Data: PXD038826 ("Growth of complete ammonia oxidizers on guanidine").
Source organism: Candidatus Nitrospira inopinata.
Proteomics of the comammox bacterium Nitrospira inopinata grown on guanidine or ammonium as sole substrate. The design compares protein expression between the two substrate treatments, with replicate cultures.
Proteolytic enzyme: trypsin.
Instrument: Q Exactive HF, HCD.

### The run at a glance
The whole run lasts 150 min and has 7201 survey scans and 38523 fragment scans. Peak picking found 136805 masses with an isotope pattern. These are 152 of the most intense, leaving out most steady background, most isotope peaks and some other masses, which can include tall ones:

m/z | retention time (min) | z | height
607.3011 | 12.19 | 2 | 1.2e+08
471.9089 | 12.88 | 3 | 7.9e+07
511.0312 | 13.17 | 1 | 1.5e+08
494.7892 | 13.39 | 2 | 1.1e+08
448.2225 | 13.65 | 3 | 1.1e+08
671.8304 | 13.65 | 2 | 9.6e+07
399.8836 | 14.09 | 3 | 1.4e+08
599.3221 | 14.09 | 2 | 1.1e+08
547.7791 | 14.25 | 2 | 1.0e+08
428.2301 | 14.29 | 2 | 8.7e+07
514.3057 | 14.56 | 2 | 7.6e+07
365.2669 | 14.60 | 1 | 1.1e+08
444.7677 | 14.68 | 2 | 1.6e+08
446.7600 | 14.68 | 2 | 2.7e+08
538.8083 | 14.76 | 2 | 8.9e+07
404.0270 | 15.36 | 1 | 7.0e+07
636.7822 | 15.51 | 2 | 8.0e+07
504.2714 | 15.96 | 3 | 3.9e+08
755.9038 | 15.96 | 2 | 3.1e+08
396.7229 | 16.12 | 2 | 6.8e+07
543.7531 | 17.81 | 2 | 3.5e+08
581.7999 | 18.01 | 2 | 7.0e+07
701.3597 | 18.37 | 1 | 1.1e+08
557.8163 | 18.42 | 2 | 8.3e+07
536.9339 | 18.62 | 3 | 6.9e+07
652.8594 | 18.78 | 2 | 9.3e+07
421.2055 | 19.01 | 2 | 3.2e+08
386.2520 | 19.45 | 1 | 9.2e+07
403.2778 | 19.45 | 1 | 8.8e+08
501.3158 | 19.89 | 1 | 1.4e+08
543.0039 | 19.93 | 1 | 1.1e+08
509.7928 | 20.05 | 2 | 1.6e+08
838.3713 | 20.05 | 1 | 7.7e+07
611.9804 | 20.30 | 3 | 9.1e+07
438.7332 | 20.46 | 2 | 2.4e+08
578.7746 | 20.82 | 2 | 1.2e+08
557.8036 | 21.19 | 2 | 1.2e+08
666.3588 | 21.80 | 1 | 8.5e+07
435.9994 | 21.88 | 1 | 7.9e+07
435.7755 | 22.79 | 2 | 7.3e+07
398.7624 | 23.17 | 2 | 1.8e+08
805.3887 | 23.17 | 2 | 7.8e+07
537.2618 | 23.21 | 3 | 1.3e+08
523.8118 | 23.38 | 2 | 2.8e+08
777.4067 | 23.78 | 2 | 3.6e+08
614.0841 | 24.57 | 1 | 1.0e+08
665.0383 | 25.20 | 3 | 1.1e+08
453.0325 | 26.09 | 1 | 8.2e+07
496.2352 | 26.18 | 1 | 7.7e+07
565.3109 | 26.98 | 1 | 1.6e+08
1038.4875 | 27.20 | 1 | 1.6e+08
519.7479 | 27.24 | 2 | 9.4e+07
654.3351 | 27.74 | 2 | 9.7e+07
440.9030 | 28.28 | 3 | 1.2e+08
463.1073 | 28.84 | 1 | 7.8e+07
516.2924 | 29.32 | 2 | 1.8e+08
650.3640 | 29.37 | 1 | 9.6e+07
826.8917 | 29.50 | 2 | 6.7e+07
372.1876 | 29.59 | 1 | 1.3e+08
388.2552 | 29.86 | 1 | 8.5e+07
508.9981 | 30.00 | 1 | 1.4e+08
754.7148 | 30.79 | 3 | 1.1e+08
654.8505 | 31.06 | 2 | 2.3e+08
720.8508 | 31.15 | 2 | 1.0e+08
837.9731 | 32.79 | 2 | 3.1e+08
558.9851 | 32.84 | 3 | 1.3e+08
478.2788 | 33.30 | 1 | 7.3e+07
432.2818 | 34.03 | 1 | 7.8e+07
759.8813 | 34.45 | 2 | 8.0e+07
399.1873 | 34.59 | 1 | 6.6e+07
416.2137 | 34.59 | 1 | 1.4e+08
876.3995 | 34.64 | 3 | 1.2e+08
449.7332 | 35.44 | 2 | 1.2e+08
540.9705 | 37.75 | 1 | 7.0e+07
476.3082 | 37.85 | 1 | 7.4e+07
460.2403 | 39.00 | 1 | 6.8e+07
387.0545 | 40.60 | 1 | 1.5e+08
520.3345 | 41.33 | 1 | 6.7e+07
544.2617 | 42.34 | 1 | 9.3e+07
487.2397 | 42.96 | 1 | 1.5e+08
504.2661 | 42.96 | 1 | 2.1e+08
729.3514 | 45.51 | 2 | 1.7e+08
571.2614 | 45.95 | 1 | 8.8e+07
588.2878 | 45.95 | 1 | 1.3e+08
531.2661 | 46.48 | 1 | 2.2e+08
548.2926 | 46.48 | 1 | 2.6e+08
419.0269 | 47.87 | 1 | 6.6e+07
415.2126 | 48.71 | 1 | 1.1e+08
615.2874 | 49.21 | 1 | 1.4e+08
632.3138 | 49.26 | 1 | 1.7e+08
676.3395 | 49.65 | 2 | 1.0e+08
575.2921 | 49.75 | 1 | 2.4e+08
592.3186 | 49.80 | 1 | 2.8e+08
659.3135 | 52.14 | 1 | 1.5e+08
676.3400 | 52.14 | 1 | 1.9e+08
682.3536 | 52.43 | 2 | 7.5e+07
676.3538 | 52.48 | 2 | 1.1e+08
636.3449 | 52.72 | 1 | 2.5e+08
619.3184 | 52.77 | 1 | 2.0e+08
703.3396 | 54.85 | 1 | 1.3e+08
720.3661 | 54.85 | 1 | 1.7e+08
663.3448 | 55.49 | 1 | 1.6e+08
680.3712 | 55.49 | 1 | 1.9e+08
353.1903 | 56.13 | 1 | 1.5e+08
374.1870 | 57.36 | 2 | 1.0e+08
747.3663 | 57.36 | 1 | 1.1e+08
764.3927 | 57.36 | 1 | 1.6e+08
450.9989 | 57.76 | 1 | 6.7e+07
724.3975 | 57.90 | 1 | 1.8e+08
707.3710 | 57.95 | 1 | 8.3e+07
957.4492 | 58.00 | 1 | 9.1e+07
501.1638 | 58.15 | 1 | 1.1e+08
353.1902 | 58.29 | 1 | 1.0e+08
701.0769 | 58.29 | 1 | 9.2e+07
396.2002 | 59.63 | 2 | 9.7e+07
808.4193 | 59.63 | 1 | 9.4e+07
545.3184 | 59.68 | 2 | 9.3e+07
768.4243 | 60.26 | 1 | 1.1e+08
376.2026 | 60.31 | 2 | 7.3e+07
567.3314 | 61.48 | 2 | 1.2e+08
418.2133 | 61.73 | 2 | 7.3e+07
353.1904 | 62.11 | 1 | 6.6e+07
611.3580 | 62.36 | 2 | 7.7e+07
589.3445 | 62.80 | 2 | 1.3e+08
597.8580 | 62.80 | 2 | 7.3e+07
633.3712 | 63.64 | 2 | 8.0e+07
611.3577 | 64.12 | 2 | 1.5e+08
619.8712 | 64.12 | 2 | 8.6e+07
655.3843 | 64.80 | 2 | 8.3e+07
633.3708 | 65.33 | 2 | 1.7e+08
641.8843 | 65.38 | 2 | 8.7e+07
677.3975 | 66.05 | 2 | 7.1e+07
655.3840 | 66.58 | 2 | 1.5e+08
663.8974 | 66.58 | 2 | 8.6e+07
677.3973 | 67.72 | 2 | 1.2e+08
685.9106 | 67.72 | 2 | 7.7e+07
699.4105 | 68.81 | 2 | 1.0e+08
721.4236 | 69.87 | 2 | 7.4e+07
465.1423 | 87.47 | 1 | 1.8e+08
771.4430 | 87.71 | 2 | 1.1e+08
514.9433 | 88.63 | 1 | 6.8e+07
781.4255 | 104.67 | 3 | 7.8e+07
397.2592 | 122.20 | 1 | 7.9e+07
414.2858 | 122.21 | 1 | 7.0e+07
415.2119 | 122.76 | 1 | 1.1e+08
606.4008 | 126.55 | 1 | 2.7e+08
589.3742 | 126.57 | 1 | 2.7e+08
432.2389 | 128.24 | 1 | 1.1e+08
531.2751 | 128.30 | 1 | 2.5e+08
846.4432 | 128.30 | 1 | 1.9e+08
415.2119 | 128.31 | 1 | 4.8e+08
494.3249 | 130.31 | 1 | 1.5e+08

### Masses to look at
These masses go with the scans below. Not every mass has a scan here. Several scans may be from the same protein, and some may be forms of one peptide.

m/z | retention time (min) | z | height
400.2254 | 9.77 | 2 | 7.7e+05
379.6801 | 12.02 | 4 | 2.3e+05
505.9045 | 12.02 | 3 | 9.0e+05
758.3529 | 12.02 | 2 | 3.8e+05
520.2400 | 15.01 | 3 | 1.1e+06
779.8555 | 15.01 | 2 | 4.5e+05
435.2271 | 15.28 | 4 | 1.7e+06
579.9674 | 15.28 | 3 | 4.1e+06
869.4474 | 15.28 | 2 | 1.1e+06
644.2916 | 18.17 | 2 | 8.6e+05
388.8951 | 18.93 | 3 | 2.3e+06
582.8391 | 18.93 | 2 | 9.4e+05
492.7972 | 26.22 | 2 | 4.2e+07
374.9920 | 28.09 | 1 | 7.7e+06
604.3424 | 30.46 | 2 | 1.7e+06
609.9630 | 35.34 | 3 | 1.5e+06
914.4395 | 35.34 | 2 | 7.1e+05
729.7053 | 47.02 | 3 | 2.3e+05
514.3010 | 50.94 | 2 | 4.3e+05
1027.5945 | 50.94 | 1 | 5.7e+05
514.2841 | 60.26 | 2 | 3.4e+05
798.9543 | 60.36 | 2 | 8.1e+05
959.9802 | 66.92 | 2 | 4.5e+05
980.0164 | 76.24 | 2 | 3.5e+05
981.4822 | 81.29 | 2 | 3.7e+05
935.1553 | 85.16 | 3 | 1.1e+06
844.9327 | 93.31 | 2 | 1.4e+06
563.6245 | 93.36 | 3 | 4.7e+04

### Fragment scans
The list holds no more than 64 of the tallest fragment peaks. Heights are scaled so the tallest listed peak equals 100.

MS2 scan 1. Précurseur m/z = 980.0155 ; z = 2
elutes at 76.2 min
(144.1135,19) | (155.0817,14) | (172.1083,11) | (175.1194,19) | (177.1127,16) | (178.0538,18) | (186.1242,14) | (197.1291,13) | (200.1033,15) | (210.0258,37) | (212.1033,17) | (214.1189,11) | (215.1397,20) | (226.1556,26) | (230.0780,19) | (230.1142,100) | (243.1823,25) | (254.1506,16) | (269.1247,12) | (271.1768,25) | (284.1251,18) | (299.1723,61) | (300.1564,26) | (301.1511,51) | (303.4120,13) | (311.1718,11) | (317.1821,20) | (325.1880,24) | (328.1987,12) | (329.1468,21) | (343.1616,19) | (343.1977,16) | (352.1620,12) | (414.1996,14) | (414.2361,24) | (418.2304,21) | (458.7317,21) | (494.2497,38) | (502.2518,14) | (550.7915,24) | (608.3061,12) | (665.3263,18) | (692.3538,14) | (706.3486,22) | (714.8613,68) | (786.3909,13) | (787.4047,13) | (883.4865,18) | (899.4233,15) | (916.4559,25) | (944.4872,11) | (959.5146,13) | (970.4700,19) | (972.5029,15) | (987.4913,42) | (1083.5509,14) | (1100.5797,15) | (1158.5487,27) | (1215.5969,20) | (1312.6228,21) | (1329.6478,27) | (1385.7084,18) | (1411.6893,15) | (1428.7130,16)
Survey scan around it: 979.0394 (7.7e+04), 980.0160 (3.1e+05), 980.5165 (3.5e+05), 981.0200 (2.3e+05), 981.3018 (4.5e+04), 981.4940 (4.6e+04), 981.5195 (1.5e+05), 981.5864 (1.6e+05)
Peptide call: (carb)-KVGPNTFEALDNVLTQAV (likely, 80%); K(carb)VGPNTFEALDNVLTQAV (unlikely, 10%)
Too few site-determining ions to place the modification firmly.
Fragments explained for the first candidate:
144.1135  a1
155.0817  internal GP
172.1083  b1
186.1242  internal NV-CO
197.1291  internal LT-H2O
200.1033  internal QA
212.1033  internal PN
214.1189  internal NV
215.1397  internal LT
230.0780  internal DN
230.1142  internal TQ
243.1823  a2
254.1506  b2-NH3
269.1247  internal GPN
271.1768  b2
299.1723  y3-H2O
300.1564  y3-NH3
301.1511  internal TQA
311.1718  b3-NH3
317.1821  y3
325.1880  internal LTQ-H2O
328.1987  b3
329.1468  internal DNV
343.1616  internal LDN
343.1977  internal LTQ
414.1996  internal ALDN
414.2361  internal LTQA
418.2304  y4
494.2497  b9 2+
550.7915  b10 2+
608.3061  b11 2+
665.3263  b12 2+
706.3486  b13-NH3 2+
714.8613  b13 2+
787.4047  b7
899.4233  b8-NH3
916.4559  b8
970.4700  b9-NH3
987.4913  b9
1083.5509  b10-NH3
1100.5797  b10
1215.5969  b11
1312.6228  b12-NH3
1329.6478  b12
1411.6893  b13-NH3
1428.7130  b13

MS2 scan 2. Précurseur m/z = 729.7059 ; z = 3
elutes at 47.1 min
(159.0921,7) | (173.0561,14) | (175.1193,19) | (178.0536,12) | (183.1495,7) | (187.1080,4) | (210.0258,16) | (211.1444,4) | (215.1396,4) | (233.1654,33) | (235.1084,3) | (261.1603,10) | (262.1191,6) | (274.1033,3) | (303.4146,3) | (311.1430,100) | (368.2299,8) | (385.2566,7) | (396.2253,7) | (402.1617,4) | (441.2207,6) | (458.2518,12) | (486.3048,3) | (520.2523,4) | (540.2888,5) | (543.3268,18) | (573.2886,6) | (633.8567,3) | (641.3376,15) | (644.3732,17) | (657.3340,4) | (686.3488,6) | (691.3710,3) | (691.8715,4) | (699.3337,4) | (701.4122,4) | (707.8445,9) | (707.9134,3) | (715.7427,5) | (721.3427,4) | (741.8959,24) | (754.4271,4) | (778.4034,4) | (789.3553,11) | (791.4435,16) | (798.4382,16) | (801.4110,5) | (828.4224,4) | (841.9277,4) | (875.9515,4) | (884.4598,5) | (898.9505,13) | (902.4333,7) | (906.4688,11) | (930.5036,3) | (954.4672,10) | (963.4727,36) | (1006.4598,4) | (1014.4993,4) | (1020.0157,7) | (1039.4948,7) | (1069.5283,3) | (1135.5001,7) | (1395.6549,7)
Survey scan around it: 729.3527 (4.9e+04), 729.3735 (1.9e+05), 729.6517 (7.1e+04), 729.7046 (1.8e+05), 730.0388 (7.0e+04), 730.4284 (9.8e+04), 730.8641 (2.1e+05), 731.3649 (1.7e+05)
Peptide call: FLENQLRDTYDFTGTPLR at M+1 (confident, 99%)
Peaks accounted for:
175.1193  y1
233.1654  a2
261.1603  b2
368.2299  y3-NH3
385.2566  y3
396.2253  y7 2+
486.3048  y4
543.3268  y5
644.3732  y6
791.4435  y7
841.9277  y14 2+
884.4598  b7-NH3
898.9505  y15 2+
906.4688  y8
954.4672  y16-H2O 2+
963.4727  y16 2+
1020.0157  y17 2+
1069.5283  y9
1395.6549  b11

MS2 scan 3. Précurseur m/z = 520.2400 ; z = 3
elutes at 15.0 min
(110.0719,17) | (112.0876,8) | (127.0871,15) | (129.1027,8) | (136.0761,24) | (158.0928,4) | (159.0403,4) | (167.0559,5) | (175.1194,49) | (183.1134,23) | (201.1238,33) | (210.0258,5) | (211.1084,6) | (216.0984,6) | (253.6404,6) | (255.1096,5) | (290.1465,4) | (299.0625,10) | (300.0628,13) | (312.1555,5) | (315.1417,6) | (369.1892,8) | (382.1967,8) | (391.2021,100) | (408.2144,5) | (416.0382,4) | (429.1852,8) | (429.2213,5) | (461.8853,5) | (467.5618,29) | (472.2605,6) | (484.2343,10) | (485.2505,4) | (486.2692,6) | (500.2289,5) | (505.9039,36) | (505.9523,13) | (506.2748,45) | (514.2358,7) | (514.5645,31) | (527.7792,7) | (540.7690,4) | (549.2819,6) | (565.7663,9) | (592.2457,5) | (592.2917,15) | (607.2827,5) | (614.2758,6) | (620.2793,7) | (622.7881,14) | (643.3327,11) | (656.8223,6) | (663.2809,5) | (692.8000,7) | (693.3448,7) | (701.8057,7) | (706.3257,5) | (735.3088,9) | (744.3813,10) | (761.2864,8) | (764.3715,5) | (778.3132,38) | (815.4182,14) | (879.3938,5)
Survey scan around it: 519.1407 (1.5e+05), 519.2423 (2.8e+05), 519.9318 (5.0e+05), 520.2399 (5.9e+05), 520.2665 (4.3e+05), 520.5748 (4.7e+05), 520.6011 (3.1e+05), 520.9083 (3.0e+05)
Peptide call: (carb)-DRNYADATYRDR (probable, 85%)
Peaks accounted for:
112.0876  immonium R-NH3
136.0761  immonium Y
158.0928  y1-NH3
159.0403  b1
175.1194  y1
290.1465  y2
315.1417  b2
382.1967  y6-H2O 2+
391.2021  y6 2+
429.1852  b3
429.2213  y3-NH3
467.5618  y11 3+
484.2343  y8 2+
514.2358  precursor-H2O 3+
514.5645  precursor-NH3 3+
565.7663  y9 2+
592.2457  b4
614.2758  y10-NH3 2+
622.7881  y10 2+
663.2809  b5
692.8000  b11 2+
761.2864  b6-NH3
764.3715  y6-NH3
778.3132  b6
879.3938  y7-NH3

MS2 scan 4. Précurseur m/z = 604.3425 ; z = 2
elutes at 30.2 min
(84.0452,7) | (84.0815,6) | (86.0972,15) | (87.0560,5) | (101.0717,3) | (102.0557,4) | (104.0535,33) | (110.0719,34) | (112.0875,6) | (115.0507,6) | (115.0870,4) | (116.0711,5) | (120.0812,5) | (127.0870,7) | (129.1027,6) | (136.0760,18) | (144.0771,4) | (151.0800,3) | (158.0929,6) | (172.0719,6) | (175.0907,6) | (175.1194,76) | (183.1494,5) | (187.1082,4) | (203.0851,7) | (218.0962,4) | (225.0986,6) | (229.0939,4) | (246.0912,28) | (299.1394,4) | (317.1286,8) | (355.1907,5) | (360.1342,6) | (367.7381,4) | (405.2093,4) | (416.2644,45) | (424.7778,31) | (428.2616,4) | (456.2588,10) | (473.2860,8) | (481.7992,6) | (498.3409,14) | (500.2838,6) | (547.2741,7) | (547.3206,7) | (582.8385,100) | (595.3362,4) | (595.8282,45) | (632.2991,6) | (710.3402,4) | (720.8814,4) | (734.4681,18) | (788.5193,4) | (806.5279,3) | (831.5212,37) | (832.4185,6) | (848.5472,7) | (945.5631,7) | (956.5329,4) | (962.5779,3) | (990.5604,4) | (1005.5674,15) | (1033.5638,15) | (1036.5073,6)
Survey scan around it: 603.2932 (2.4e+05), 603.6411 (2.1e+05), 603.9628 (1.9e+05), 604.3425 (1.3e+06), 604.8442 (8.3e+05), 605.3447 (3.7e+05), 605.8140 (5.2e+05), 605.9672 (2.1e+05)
Peptide call: (carb)-AMNPPRPLIR (probable, 85%)
Peaks accounted for:
86.0972  immonium L/I
87.0560  a1
104.0535  immonium M
112.0875  immonium R-NH3
115.0507  b1
158.0929  y1-NH3
175.1194  y1
218.0962  a2
246.0912  b2
360.1342  b3
367.7381  y6-NH3 2+
416.2644  y7-NH3 2+
424.7778  y7 2+
473.2860  y8-NH3 2+
481.7992  y8 2+
498.3409  y4
547.3206  y9 2+
595.3362  precursor-H2O 2+
595.8282  precursor-NH3 2+
710.3402  b6
734.4681  y6-NH3
831.5212  y7-NH3
848.5472  y7
945.5631  y8-NH3
1005.5674  a9
1033.5638  b9

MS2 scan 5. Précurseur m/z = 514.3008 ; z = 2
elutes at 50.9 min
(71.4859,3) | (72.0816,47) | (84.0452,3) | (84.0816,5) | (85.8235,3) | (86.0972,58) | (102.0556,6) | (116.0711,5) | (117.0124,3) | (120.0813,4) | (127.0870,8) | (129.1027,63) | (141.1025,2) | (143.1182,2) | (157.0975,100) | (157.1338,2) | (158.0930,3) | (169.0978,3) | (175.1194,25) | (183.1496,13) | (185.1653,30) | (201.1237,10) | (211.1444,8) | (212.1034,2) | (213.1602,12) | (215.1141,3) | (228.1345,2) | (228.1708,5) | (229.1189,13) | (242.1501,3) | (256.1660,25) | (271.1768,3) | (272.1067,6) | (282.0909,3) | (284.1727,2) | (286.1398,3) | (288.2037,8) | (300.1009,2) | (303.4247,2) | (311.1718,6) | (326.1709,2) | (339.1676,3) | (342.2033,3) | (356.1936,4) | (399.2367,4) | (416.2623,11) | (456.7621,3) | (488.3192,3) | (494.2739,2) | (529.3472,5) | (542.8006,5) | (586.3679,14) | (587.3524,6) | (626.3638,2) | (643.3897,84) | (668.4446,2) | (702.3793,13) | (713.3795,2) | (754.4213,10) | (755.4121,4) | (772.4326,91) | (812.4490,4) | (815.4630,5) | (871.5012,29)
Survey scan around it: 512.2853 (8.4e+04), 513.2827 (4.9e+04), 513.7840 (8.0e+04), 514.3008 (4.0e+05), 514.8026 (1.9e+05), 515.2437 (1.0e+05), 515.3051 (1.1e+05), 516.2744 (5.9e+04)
Peptide call: (carb)-LVEGGLQIR (probable, 85%)
Peaks accounted for:
72.0816  immonium V
84.0452  immonium E-H2O
86.0972  immonium L/I
102.0556  immonium E
129.1027  a1
157.0975  b1
158.0930  y1-NH3
175.1194  y1
201.1237  internal VE-CO
228.1345  internal GGL
228.1708  a2
229.1189  internal VE
242.1501  internal LQ
256.1660  b2
271.1768  y2-NH3
286.1398  internal VEG
288.2037  y2
356.1936  internal GGLQ
399.2367  y3-NH3
416.2623  y3
529.3472  y4
586.3679  y5
626.3638  y6-NH3
643.3897  y6
754.4213  y7-H2O
755.4121  y7-NH3
772.4326  y7
871.5012  y8

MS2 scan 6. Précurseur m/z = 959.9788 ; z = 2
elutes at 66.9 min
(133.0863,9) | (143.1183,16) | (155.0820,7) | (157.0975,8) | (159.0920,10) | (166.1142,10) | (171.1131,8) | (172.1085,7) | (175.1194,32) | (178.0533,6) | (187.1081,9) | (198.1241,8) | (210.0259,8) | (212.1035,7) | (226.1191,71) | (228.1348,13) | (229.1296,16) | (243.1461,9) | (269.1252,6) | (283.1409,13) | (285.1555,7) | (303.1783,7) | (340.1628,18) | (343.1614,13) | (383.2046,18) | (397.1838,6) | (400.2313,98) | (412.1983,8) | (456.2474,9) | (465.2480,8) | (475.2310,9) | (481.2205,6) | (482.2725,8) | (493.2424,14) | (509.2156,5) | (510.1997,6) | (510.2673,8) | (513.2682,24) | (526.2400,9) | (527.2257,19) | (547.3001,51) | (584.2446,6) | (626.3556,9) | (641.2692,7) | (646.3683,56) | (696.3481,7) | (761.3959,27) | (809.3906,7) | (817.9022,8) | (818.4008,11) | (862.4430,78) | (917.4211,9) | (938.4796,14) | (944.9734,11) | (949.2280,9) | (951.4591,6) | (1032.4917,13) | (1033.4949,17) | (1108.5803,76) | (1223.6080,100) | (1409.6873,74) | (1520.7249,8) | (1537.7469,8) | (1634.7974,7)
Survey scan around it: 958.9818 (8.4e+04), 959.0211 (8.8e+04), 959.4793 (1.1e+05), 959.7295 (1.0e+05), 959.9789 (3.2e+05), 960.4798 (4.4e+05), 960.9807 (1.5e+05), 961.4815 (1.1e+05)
Peptide call: GIGGPQWDFVTDVFPGAR (confident, 99%)
Peaks accounted for:
143.1183  a2
155.0820  internal GP
159.0920  immonium W
171.1131  b2
175.1194  y1
198.1241  internal PQ-CO
212.1035  internal GGP
226.1191  internal PQ
228.1348  b3
229.1296  y2-NH3
283.1409  internal GPQ
285.1555  b4
303.1783  y3
340.1628  internal GGPQ
383.2046  y4-NH3
400.2313  y4
412.1983  internal PQW
482.2725  a6
493.2424  b6-NH3
510.2673  b6
527.2257  internal PQWD
547.3001  y5
646.3683  y6
696.3481  b7
761.3959  y7
809.3906  y14-NH3 2+
817.9022  y14 2+
818.4008  y14 2+ M+1
862.4430  y8
951.4591  precursor-NH3 2+
1108.5803  y10
1223.6080  y11
1409.6873  y12
1520.7249  y13-NH3
1537.7469  y13
1634.7974  y14

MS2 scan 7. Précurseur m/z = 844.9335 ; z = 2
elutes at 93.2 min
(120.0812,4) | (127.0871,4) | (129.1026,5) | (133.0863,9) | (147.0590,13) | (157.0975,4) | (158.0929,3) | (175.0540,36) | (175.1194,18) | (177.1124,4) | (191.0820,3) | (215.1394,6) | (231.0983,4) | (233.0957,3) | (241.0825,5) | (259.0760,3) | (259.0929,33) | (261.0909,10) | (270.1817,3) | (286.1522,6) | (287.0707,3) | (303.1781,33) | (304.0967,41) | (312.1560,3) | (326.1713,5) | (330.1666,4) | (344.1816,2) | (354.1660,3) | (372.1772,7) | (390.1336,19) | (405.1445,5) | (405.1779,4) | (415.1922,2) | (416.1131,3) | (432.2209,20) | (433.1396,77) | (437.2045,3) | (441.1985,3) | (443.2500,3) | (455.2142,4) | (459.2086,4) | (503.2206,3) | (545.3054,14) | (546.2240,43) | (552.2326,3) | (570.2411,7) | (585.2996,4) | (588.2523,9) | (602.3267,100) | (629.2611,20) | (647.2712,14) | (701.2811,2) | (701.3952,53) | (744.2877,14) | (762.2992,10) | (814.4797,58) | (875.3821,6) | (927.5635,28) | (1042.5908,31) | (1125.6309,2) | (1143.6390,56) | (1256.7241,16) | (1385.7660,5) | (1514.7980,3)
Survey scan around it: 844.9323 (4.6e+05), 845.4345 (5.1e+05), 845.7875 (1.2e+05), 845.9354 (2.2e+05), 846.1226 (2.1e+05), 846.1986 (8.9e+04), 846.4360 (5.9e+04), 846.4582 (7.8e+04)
Peptide call: (carb)-MEELTDILVGLEQR (probable, 90%)
Peaks accounted for:
129.1026  internal VG-CO
147.0590  a1
157.0975  internal VG
158.0929  y1-NH3
175.0540  b1
175.1194  y1
215.1394  internal LT
231.0983  internal EE-CO
241.0825  internal EE-H2O
259.0929  internal EE
270.1817  internal LVG
286.1522  y2-NH3
303.1781  y2
304.0967  b2
312.1560  internal LTD-H2O
326.1713  internal ELT-H2O
330.1666  internal LTD
344.1816  internal ELT
354.1660  internal EEL-H2O
372.1772  internal EEL
405.1445  a3
415.1922  y3-NH3
432.2209  y3
433.1396  b3
443.2500  internal LTDI
459.2086  internal ELTD
545.3054  y4
546.2240  b4
585.2996  y5-NH3
602.3267  y5
629.2611  b5-H2O
647.2712  b5
701.3952  y6
744.2877  b6-H2O
762.2992  b6
814.4797  y7
875.3821  b7
927.5635  y8
1042.5908  y9
1125.6309  y10-H2O
1143.6390  y10
1256.7241  y11
1385.7660  y12
1514.7980  y13

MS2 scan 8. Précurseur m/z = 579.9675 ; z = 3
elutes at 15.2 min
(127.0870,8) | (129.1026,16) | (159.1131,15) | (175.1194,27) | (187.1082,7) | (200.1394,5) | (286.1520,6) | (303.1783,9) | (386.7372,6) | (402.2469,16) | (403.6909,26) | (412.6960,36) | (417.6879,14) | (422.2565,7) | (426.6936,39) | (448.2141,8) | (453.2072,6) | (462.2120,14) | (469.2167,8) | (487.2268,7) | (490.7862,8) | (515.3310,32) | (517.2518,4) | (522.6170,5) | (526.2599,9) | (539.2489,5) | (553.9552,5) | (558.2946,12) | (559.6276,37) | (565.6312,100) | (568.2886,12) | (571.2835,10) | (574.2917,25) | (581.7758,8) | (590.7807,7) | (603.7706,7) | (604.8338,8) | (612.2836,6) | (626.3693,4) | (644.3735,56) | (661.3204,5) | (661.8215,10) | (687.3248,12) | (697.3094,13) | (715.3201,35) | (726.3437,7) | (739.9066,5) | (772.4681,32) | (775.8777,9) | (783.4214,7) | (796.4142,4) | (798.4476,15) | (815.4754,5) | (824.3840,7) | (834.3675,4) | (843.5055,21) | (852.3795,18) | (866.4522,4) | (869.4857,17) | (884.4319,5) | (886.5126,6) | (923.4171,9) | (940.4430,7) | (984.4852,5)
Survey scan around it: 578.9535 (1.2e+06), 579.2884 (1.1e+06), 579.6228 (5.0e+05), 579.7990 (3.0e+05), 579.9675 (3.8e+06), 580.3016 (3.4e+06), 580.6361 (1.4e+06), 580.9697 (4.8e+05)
Peptide call: ESNRPMHAK(carb)ELVQR (probable, 90%)
Peaks accounted for:
175.1194  y1
286.1520  y2-NH3
303.1783  y2
402.2469  y3
417.6879  b7-H2O 2+
426.6936  b7 2+
453.2072  b8-H2O 2+
462.2120  b8 2+
469.2167  b4-H2O
487.2268  b4
515.3310  y4
539.2489  b9-NH3 2+
574.2917  precursor-NH3 3+
603.7706  b10-NH3 2+
612.2836  b10 2+
626.3693  y5-H2O
644.3735  y5
687.3248  a6
697.3094  b6-H2O
715.3201  b6
796.4142  y13-NH3 2+
798.4476  y6-NH3
815.4754  y6
824.3840  a7
834.3675  b7-H2O
852.3795  b7
869.4857  y7-NH3
886.5126  y7
923.4171  b8

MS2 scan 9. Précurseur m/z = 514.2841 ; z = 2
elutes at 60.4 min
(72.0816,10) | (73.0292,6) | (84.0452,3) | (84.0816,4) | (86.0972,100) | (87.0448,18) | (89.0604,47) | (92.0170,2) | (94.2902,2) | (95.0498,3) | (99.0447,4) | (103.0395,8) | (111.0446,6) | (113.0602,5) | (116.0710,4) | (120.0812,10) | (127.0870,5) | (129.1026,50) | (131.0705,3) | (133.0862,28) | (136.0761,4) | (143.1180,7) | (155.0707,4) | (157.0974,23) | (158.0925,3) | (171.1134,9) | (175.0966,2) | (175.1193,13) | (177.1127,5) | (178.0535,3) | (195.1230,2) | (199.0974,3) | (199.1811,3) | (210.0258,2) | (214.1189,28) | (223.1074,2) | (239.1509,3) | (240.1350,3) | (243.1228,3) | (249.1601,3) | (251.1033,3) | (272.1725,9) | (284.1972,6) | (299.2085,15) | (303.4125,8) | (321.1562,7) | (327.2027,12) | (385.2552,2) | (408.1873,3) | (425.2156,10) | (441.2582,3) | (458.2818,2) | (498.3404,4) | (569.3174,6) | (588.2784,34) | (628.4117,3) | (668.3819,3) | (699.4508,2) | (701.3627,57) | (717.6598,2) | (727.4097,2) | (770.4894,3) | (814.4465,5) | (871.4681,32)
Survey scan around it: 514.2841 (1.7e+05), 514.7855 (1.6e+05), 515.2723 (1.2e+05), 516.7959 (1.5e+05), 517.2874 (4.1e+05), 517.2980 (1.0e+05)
Peptide call: (carb)-IGILYSYR (probable, 90%)
Peaks accounted for:
86.0972  immonium L/I
129.1026  a1
136.0761  immonium Y
143.1180  internal GI-CO
157.0974  b1
158.0925  y1-NH3
171.1134  internal GI
175.1193  y1
214.1189  b2
223.1074  internal YS-CO
251.1033  internal YS
284.1972  internal GIL
299.2085  a3
321.1562  y2-NH3
327.2027  b3
408.1873  y3-NH3
425.2156  y3
588.2784  y4
701.3627  y5
814.4465  y6
871.4681  y7

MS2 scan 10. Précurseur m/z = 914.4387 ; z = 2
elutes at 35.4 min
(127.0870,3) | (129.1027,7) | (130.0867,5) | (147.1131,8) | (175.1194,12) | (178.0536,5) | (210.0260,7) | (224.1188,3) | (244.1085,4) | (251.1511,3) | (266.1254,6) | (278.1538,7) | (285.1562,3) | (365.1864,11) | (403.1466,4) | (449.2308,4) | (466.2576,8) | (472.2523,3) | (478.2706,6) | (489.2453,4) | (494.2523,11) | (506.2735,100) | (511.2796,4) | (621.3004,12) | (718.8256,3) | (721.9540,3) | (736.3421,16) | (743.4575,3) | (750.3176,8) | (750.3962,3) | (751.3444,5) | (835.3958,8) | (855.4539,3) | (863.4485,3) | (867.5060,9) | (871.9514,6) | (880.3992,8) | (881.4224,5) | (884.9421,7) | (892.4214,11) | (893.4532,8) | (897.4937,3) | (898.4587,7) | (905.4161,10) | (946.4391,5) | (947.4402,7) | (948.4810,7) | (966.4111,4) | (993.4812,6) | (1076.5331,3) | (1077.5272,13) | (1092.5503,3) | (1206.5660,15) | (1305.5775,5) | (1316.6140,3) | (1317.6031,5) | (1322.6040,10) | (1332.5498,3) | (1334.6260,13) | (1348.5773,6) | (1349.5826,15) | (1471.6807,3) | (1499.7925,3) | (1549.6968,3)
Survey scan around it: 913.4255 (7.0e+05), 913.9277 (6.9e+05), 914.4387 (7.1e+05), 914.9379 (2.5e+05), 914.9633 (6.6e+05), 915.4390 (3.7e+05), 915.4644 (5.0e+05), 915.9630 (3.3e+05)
Peptide call: WGLHQEEIVDDPAYR (confident, 99%)
Peaks accounted for:
175.1194  y1
244.1085  b2
251.1511  internal LH
266.1254  internal HQ
466.2576  a4
489.2453  y4-NH3
494.2523  b4
506.2735  y4
621.3004  y5
736.3421  y12 2+
835.3958  y7
880.3992  b7
948.4810  y8
993.4812  b8
1077.5272  y9
1092.5503  b9
1206.5660  y10
1305.5775  b11-NH3
1316.6140  y11-H2O
1317.6031  y11-NH3
1322.6040  b11
1334.6260  y11
1471.6807  y12

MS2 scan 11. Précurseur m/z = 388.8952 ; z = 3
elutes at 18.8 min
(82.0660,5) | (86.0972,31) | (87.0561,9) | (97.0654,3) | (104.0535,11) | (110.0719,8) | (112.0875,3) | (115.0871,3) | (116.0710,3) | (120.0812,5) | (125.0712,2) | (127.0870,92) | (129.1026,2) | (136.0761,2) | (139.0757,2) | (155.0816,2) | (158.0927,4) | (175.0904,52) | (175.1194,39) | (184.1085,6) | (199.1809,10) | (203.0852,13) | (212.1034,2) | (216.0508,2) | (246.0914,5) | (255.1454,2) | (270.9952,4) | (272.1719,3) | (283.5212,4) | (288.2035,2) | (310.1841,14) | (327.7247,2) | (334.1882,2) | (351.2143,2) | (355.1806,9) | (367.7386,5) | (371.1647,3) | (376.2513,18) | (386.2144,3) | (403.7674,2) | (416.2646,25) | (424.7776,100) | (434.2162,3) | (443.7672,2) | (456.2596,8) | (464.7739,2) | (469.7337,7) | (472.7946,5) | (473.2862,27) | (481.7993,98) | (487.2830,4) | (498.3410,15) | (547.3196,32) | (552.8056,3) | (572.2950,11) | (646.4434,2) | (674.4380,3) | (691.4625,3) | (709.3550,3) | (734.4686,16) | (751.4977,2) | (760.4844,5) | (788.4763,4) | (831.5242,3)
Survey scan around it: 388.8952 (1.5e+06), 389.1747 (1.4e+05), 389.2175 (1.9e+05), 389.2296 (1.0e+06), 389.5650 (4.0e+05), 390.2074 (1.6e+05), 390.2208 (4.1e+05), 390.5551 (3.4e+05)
Relative to scan 4, this peptide measures about 43.01 Da lighter. The peaks in common include scan 4's y1, y4, y7 2+, y8 2+ and y9 2+. Moved by the same mass: scan 4's b2 to 203.0852.
Peptide call: AMNPPRPLIR (confident, 99%)
Peaks accounted for:
86.0972  immonium L/I
87.0561  immonium N
104.0535  immonium M
112.0875  immonium R-NH3
158.0927  y1-NH3
175.0904  a2
175.1194  y1
184.1085  internal NP-CO
203.0852  b2
212.1034  internal NP
246.0914  internal MN
283.5212  y7 3+
288.2035  y2
327.7247  y5 2+
351.2143  internal PPR
367.7386  y6-NH3 2+
376.2513  y6 2+
416.2646  y7-NH3 2+
424.7776  y7 2+
473.2862  y8-NH3 2+
481.7993  y8 2+
498.3410  y4
547.3196  y9 2+
674.4380  internal PPRPLI
734.4686  y6-NH3
751.4977  y6
831.5242  y7-NH3

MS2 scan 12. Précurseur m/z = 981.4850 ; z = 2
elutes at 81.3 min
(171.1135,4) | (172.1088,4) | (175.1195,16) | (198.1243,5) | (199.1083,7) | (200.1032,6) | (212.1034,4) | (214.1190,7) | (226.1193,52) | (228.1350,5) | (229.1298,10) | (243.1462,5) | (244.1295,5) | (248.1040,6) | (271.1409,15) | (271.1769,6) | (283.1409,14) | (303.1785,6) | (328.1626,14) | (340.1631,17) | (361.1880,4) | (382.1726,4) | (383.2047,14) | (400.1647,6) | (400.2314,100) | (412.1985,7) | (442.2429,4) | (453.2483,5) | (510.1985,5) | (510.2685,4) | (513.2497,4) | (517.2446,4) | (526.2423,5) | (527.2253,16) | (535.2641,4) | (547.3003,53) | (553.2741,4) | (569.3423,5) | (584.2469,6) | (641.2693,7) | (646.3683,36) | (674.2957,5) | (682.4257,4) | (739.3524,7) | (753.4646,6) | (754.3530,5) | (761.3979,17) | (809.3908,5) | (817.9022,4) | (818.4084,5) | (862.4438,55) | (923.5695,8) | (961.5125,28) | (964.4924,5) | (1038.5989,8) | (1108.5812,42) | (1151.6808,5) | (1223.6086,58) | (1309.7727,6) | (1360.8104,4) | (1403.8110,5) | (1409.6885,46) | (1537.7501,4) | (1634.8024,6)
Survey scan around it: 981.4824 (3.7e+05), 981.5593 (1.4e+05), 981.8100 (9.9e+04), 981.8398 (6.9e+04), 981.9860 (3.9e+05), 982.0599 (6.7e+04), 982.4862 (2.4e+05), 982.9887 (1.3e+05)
Against scan 6, the neutral mass is about 43.01 Da heavier. Recurring here: that scan's y7, y8, y10, y11, y12, y13, y14 and y14 2+. Shifted by that mass: that scan's b2 to 214.1190, b3 to 271.1409, b4 to 328.1626, b6 to 553.2741, b7 to 739.3524.
Peptide call: (carb)-GIGGPQWDFVTDVFPGAR (probable, 85%)
Peaks accounted for:
171.1135  internal IG
175.1195  y1
198.1243  internal PQ-CO
212.1034  internal GGP
214.1190  b2
226.1193  internal PQ
228.1350  internal IGG
229.1298  y2-NH3
243.1462  a3
271.1409  b3
283.1409  internal GPQ
303.1785  y3
328.1626  b4
340.1631  internal GGPQ
383.2047  y4-NH3
400.2314  y4
412.1985  internal PQW
527.2253  internal PQWD
535.2641  b6-H2O
547.3003  y5
553.2741  b6
646.3683  y6
674.2957  internal PQWDF
739.3524  b7
761.3979  y7
809.3908  y14-NH3 2+
817.9022  y14 2+
818.4084  y14 2+ M+1
862.4438  y8
961.5125  y9
1108.5812  y10
1223.6086  y11
1409.6885  y12
1537.7501  y13
1634.8024  y14

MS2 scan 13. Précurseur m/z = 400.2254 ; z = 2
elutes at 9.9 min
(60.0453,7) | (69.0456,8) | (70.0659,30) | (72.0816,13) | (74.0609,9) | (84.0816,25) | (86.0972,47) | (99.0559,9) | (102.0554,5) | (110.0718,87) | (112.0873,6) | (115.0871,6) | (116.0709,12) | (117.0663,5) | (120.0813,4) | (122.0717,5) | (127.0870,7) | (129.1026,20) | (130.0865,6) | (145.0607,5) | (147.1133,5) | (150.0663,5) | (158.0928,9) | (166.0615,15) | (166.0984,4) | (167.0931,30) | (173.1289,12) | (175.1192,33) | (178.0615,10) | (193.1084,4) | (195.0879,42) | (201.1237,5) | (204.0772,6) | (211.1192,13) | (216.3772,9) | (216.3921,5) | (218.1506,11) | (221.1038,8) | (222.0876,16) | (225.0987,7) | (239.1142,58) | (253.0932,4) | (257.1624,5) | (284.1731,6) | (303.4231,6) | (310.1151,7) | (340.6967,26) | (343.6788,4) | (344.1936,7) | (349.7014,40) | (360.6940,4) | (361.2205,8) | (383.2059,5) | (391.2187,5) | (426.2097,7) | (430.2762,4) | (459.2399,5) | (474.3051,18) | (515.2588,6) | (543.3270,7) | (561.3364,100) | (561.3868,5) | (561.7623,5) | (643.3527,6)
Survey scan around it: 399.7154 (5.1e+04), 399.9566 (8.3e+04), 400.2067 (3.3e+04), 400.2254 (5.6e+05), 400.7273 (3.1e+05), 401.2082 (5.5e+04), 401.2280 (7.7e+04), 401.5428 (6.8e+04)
Peptide call: THSLSVR (confident, 99%)
Peaks accounted for:
60.0453  immonium S
72.0816  immonium V
74.0609  a1
86.0972  immonium L/I
110.0718  immonium H
112.0873  immonium R-NH3
158.0928  y1-NH3
173.1289  internal SL-CO
175.1192  y1
201.1237  internal SL
211.1192  a2
221.1038  b2-H2O
225.0987  internal HS
239.1142  b2
257.1624  y2-NH3
340.6967  y6-H2O 2+
344.1936  y3-NH3
349.7014  y6 2+
361.2205  y3
391.2187  precursor-H2O 2+
474.3051  y4
543.3270  y5-H2O
561.3364  y5

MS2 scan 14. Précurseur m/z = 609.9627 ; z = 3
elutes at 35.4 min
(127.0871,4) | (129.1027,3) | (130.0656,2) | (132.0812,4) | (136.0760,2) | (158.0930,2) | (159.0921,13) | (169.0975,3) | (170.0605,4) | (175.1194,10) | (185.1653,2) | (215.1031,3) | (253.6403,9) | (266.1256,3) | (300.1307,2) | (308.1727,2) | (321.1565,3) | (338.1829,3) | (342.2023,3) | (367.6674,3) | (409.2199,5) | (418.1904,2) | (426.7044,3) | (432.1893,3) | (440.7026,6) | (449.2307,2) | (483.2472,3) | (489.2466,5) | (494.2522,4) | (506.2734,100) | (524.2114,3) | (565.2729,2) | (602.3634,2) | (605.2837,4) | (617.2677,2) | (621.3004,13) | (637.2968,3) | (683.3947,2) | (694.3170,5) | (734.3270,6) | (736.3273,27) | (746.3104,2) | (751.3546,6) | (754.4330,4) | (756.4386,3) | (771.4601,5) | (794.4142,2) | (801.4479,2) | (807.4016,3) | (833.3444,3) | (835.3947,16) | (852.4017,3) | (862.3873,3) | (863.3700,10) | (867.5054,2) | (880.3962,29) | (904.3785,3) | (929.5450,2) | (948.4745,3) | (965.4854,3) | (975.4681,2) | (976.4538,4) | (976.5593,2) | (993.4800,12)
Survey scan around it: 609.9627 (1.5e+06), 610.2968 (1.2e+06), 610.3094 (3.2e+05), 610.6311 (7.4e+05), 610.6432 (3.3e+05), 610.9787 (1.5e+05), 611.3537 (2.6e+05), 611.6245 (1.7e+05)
The same neutral mass as scan 10, at another charge and at about the same time. Recurring here: scan 10's b4, b7, b8, y1, y4, y5, y7 and y8.
Peptide call: WGLHQEEIVDDPAYR (confident, 99%)
Peaks accounted for:
136.0760  immonium Y
158.0930  y1-NH3
159.0921  immonium W
169.0975  internal PA
175.1194  y1
215.1031  internal VD
253.6403  y4 2+
266.1256  internal HQ
308.1727  internal GLH
321.1565  y2-NH3
338.1829  y2
342.2023  internal EIV
367.6674  b6-NH3 2+
409.2199  y3
432.1893  b7-NH3 2+
440.7026  b7 2+
489.2466  y4-NH3
494.2522  b4
506.2734  y4
524.2114  internal HQEE
605.2837  b5-NH3
621.3004  y5
734.3270  b6-NH3
736.3273  y6
751.3546  b6
835.3947  y7
852.4017  a7
862.3873  b7-H2O
863.3700  b7-NH3
880.3962  b7
948.4745  y8
965.4854  a8
975.4681  b8-H2O
976.4538  b8-NH3
993.4800  b8

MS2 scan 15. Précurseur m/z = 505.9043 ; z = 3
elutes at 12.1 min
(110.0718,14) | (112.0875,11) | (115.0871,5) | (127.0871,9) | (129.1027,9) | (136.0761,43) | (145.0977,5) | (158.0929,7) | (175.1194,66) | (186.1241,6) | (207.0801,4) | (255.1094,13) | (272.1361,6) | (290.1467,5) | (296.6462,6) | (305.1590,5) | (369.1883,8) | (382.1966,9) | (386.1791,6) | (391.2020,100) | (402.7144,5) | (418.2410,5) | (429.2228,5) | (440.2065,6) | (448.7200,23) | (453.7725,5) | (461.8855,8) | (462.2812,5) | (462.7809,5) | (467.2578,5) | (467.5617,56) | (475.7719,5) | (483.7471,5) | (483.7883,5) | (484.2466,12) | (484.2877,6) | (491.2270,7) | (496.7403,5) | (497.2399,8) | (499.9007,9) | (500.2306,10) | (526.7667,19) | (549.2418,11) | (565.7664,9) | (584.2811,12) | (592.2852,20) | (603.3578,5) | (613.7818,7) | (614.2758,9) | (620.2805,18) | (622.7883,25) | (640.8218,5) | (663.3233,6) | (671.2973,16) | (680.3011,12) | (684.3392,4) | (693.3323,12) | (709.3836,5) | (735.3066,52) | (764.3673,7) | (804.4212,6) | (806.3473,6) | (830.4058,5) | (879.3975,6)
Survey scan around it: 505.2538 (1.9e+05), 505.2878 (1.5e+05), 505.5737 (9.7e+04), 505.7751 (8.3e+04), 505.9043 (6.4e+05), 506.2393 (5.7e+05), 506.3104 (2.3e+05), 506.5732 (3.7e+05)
Against scan 3, this peptide measures about 43.01 Da lighter. Recurring here: that scan's y1, y2, y6 2+, y9 2+, y10 2+ and y11 3+. Moved by the same mass: that scan's b2 to 272.1361, b3 to 386.1791, b4 to 549.2418, b5 to 620.2805, b6 to 735.3066.
Peptide call: DRNYADATYRDR (confident, 99%)
Peaks accounted for:
112.0875  immonium R-NH3
136.0761  immonium Y
158.0929  y1-NH3
175.1194  y1
255.1094  b2-NH3
272.1361  b2
290.1467  y2
296.6462  y4-NH3 2+
305.1590  y4 2+
382.1966  y6-H2O 2+
386.1791  b3
391.2020  y6 2+
429.2228  y3-NH3
440.2065  y7-NH3 2+
448.7200  y7 2+
467.5617  y11 3+
499.9007  precursor-H2O 3+
500.2306  precursor-NH3 3+
549.2418  b4
565.7664  y9 2+
592.2852  y4-NH3
613.7818  b10 2+
614.2758  y10-NH3 2+
620.2805  b5
622.7883  y10 2+
671.2973  b11 2+
693.3323  y5-NH3
735.3066  b6
764.3673  y6-NH3
806.3473  b7
879.3975  y7-NH3

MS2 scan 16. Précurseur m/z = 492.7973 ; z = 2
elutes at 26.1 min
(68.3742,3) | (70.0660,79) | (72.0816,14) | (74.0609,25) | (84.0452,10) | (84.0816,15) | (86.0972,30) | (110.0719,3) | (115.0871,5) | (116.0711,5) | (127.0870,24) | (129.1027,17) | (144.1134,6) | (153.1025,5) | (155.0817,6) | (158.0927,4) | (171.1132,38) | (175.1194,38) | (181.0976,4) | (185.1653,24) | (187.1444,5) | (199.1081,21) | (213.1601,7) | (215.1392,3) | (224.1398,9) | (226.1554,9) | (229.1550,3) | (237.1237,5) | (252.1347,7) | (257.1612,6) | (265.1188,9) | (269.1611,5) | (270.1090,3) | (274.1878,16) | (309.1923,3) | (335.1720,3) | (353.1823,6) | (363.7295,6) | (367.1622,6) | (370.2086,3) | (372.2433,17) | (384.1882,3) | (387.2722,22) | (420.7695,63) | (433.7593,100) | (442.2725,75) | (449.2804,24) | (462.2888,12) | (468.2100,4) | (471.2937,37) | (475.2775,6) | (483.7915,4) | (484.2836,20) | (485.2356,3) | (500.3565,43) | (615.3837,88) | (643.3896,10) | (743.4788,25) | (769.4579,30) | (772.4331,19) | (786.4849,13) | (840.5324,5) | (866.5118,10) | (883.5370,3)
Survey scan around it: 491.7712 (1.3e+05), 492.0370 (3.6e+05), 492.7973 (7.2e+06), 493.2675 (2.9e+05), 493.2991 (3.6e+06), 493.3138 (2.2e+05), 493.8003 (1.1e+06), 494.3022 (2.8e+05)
Peptide call: LVEGGLQIR (unlikely, 30%)
Peaks accounted for:
72.0816  immonium V
84.0452  immonium E-H2O
86.0972  immonium L/I
158.0927  y1-NH3
175.1194  y1
185.1653  a2
213.1601  b2
483.7915  precursor-H2O 2+
484.2836  precursor-NH3 2+
643.3896  y6
772.4331  y7

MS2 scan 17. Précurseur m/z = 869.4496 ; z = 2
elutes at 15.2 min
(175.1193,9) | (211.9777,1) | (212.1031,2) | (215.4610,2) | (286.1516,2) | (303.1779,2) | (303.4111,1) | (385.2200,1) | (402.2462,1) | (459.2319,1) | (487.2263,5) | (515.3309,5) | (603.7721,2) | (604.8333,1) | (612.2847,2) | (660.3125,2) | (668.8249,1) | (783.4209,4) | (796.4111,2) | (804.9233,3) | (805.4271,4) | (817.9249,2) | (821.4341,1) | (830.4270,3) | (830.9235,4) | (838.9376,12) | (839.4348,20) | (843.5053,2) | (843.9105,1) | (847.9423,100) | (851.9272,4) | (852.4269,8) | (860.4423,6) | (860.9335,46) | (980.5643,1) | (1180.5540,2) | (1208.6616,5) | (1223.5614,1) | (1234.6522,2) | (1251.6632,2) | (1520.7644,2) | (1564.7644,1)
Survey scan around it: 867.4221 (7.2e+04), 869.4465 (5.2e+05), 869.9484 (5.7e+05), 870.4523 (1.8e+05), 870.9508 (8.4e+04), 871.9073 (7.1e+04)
Peptide call: (carb)-ESNRPMHAKELVQR (possible, 45%)
Peaks accounted for:
175.1193  y1
286.1516  y2-NH3
303.1779  y2
385.2200  y3-NH3
402.2462  y3
515.3309  y4
603.7721  b10-NH3 2+
604.8333  y10 2+
612.2847  b10 2+
660.3125  b11-NH3 2+
668.8249  b11 2+
783.4209  y13 2+
843.5053  y7
860.4423  precursor-H2O 2+
860.9335  precursor-NH3 2+
980.5643  y8
1208.6616  y10
1223.5614  b10

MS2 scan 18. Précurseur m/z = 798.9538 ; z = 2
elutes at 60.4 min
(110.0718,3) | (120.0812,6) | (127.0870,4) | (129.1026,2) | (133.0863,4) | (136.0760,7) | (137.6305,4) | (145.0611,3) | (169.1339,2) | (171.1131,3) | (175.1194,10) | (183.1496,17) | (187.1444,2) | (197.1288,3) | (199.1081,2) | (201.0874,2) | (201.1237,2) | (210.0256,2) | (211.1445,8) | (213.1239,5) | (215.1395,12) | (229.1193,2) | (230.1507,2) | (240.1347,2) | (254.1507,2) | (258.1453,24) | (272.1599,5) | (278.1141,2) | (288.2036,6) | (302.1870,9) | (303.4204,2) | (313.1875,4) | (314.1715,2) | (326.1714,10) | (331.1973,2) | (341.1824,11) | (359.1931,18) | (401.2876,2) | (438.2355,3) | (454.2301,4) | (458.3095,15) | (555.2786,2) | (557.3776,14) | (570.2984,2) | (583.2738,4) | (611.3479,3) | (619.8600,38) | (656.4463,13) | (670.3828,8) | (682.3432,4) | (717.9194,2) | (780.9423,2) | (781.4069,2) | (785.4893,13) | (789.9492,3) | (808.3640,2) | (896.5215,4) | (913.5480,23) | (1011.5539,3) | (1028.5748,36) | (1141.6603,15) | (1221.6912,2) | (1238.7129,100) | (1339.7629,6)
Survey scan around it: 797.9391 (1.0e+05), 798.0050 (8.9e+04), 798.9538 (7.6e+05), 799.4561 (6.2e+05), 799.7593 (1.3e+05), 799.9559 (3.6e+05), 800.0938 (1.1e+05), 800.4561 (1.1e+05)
Peptide call: SGLTPLDQEVVGLLR (confident, 99%)
Peaks accounted for:
145.0611  b2
171.1131  internal GL
175.1194  y1
183.1496  internal PL-CO
187.1444  internal LT-CO
197.1288  internal LT-H2O
199.1081  internal TP
201.1237  internal LD-CO
211.1445  internal PL
215.1395  internal LT
229.1193  internal LD
230.1507  a3
240.1347  b3-H2O
254.1507  internal GLT-H2O
258.1453  b3
272.1599  internal GLT
288.2036  y2
326.1714  internal PLD
331.1973  a4
341.1824  b4-H2O
359.1931  b4
401.2876  y3
438.2355  b5-H2O
454.2301  internal PLDQ
458.3095  y4
557.3776  y5
583.2738  internal PLDQE
611.3479  y11-NH3 2+
619.8600  y11 2+
656.4463  y6
670.3828  y12 2+
682.3432  internal PLDQEV
717.9194  y13-H2O 2+
785.4893  y7
789.9492  precursor-H2O 2+
896.5215  y8-NH3
913.5480  y8
1011.5539  y9-NH3
1028.5748  y9
1141.6603  y10
1221.6912  y11-NH3
1238.7129  y11
1339.7629  y12

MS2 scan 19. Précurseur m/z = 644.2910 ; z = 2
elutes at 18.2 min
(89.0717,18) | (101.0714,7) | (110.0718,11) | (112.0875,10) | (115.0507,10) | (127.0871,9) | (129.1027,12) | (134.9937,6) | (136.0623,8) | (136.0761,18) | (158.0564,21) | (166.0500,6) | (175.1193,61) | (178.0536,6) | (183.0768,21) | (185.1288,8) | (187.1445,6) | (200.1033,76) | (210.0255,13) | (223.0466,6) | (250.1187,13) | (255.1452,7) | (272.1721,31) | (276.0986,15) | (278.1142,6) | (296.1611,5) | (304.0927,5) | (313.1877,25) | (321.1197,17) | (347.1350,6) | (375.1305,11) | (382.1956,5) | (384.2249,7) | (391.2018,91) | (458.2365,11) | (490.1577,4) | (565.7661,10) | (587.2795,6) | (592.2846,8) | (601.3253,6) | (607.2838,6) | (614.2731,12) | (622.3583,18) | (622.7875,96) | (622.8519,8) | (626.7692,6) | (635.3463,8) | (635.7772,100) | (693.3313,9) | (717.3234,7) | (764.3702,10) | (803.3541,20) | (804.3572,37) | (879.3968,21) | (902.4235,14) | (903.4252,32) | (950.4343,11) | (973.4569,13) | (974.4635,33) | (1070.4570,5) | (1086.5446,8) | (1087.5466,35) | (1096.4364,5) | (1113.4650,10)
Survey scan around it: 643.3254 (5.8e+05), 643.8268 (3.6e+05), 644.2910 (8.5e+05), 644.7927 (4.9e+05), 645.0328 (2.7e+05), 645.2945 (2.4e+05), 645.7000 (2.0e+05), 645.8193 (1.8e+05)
Peptide call: (carb)-NYADATYRDR (unlikely, 30%)
Peaks accounted for:
112.0875  immonium R-NH3
136.0761  immonium Y
158.0564  b1
175.1193  y1
304.0927  b2-NH3
321.1197  b2
375.1305  b3-NH3
382.1956  y6-H2O 2+
391.2018  y6 2+
490.1577  b4-NH3
565.7661  y9 2+
592.2846  y4-NH3
635.7772  precursor-NH3 2+
693.3313  y5-NH3
764.3702  y6-NH3
879.3968  y7-NH3
950.4343  y8-NH3
1096.4364  b9-NH3
1113.4650  b9

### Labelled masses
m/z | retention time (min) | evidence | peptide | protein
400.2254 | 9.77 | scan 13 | THSLSVR | Haem-binding uptake Tiki superfamily ChaN domain-containing protein (A0A0S4KN31)
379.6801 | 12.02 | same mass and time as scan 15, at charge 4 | DRNYADATYRDR | der
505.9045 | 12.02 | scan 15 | DRNYADATYRDR | der
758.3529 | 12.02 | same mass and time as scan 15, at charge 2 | DRNYADATYRDR | der
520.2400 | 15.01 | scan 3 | (carb)-DRNYADATYRDR | der
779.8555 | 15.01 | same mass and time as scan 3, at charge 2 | (carb)-DRNYADATYRDR | der
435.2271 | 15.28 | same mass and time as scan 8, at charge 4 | ESNRPMHAK(carb)ELVQR | HTH HARE-type domain-containing protein (A0A0S4KVF8)
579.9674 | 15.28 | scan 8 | ESNRPMHAK(carb)ELVQR | HTH HARE-type domain-containing protein (A0A0S4KVF8)
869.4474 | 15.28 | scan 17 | (carb)-ESNRPMHAKELVQR (only a guess) | HTH HARE-type domain-containing protein (A0A0S4KVF8), if the peptide is right
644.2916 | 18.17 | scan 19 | (carb)-NYADATYRDR (only a guess) | der, if the peptide is right
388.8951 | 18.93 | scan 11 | AMNPPRPLIR | Haem-binding uptake Tiki superfamily ChaN domain-containing protein (A0A0S4KN31)
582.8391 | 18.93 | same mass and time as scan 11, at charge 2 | AMNPPRPLIR | Haem-binding uptake Tiki superfamily ChaN domain-containing protein (A0A0S4KN31)
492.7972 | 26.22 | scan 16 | LVEGGLQIR (only a guess) | HTH HARE-type domain-containing protein (A0A0S4KVF8), if the peptide is right
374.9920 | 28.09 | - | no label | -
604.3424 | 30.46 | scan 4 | (carb)-AMNPPRPLIR | Haem-binding uptake Tiki superfamily ChaN domain-containing protein (A0A0S4KN31)
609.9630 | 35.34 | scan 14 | WGLHQEEIVDDPAYR | Haem-binding uptake Tiki superfamily ChaN domain-containing protein (A0A0S4KN31)
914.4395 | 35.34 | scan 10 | WGLHQEEIVDDPAYR | Haem-binding uptake Tiki superfamily ChaN domain-containing protein (A0A0S4KN31)
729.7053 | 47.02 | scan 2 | FLENQLRDTYDFTGTPLR at M+1 | der
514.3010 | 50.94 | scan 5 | (carb)-LVEGGLQIR | HTH HARE-type domain-containing protein (A0A0S4KVF8)
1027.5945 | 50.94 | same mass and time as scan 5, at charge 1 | (carb)-LVEGGLQIR | HTH HARE-type domain-containing protein (A0A0S4KVF8)
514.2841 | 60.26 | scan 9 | (carb)-IGILYSYR | Uncharacterized protein (A0A0S4KSB7)
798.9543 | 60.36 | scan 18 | SGLTPLDQEVVGLLR | der
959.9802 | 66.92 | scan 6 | GIGGPQWDFVTDVFPGAR | Uncharacterized protein (A0A0S4KSB7)
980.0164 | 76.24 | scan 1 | (carb)-KVGPNTFEALDNVLTQAV (site uncertain) | HTH HARE-type domain-containing protein (A0A0S4KVF8)
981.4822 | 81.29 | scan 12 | (carb)-GIGGPQWDFVTDVFPGAR | Uncharacterized protein (A0A0S4KSB7)
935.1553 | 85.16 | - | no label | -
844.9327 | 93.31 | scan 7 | (carb)-MEELTDILVGLEQR | HTH HARE-type domain-containing protein (A0A0S4KVF8)
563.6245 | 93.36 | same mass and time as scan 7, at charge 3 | (carb)-MEELTDILVGLEQR | HTH HARE-type domain-containing protein (A0A0S4KVF8)

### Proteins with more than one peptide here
- Scans 1, 5, 7 and 8: 4 peptides of HTH HARE-type domain-containing protein (NITINOP_1447, A0A0S4KVF8, Candidatus Nitrospira). These scans cover residues 1-14, 111-133 and 153-170 of its 170 residues. Scans 16 and 17 may belong here too.
- Scans 2, 3, 15 and 18: 3 peptides of GTPase Der (der, A0A0S4KPL9, Candidatus Nitrospira). These scans cover residues 52-63, 107-121 and 428-445 of its 451 residues. Scan 19 may belong here too.
- Scans 4, 10, 11, 13 and 14: 3 peptides of Haem-binding uptake Tiki superfamily ChaN domain-containing protein (NITINOP_0884, A0A0S4KN31, Candidatus Nitrospira). These scans cover residues 162-178 and 197-211 of its 338 residues.
- Scans 6, 9 and 12: 2 peptides of Uncharacterized protein (NITINOP_2389, A0A0S4KSB7, Candidatus Nitrospira). These scans cover residues 61-78 and 234-241 of its 429 residues.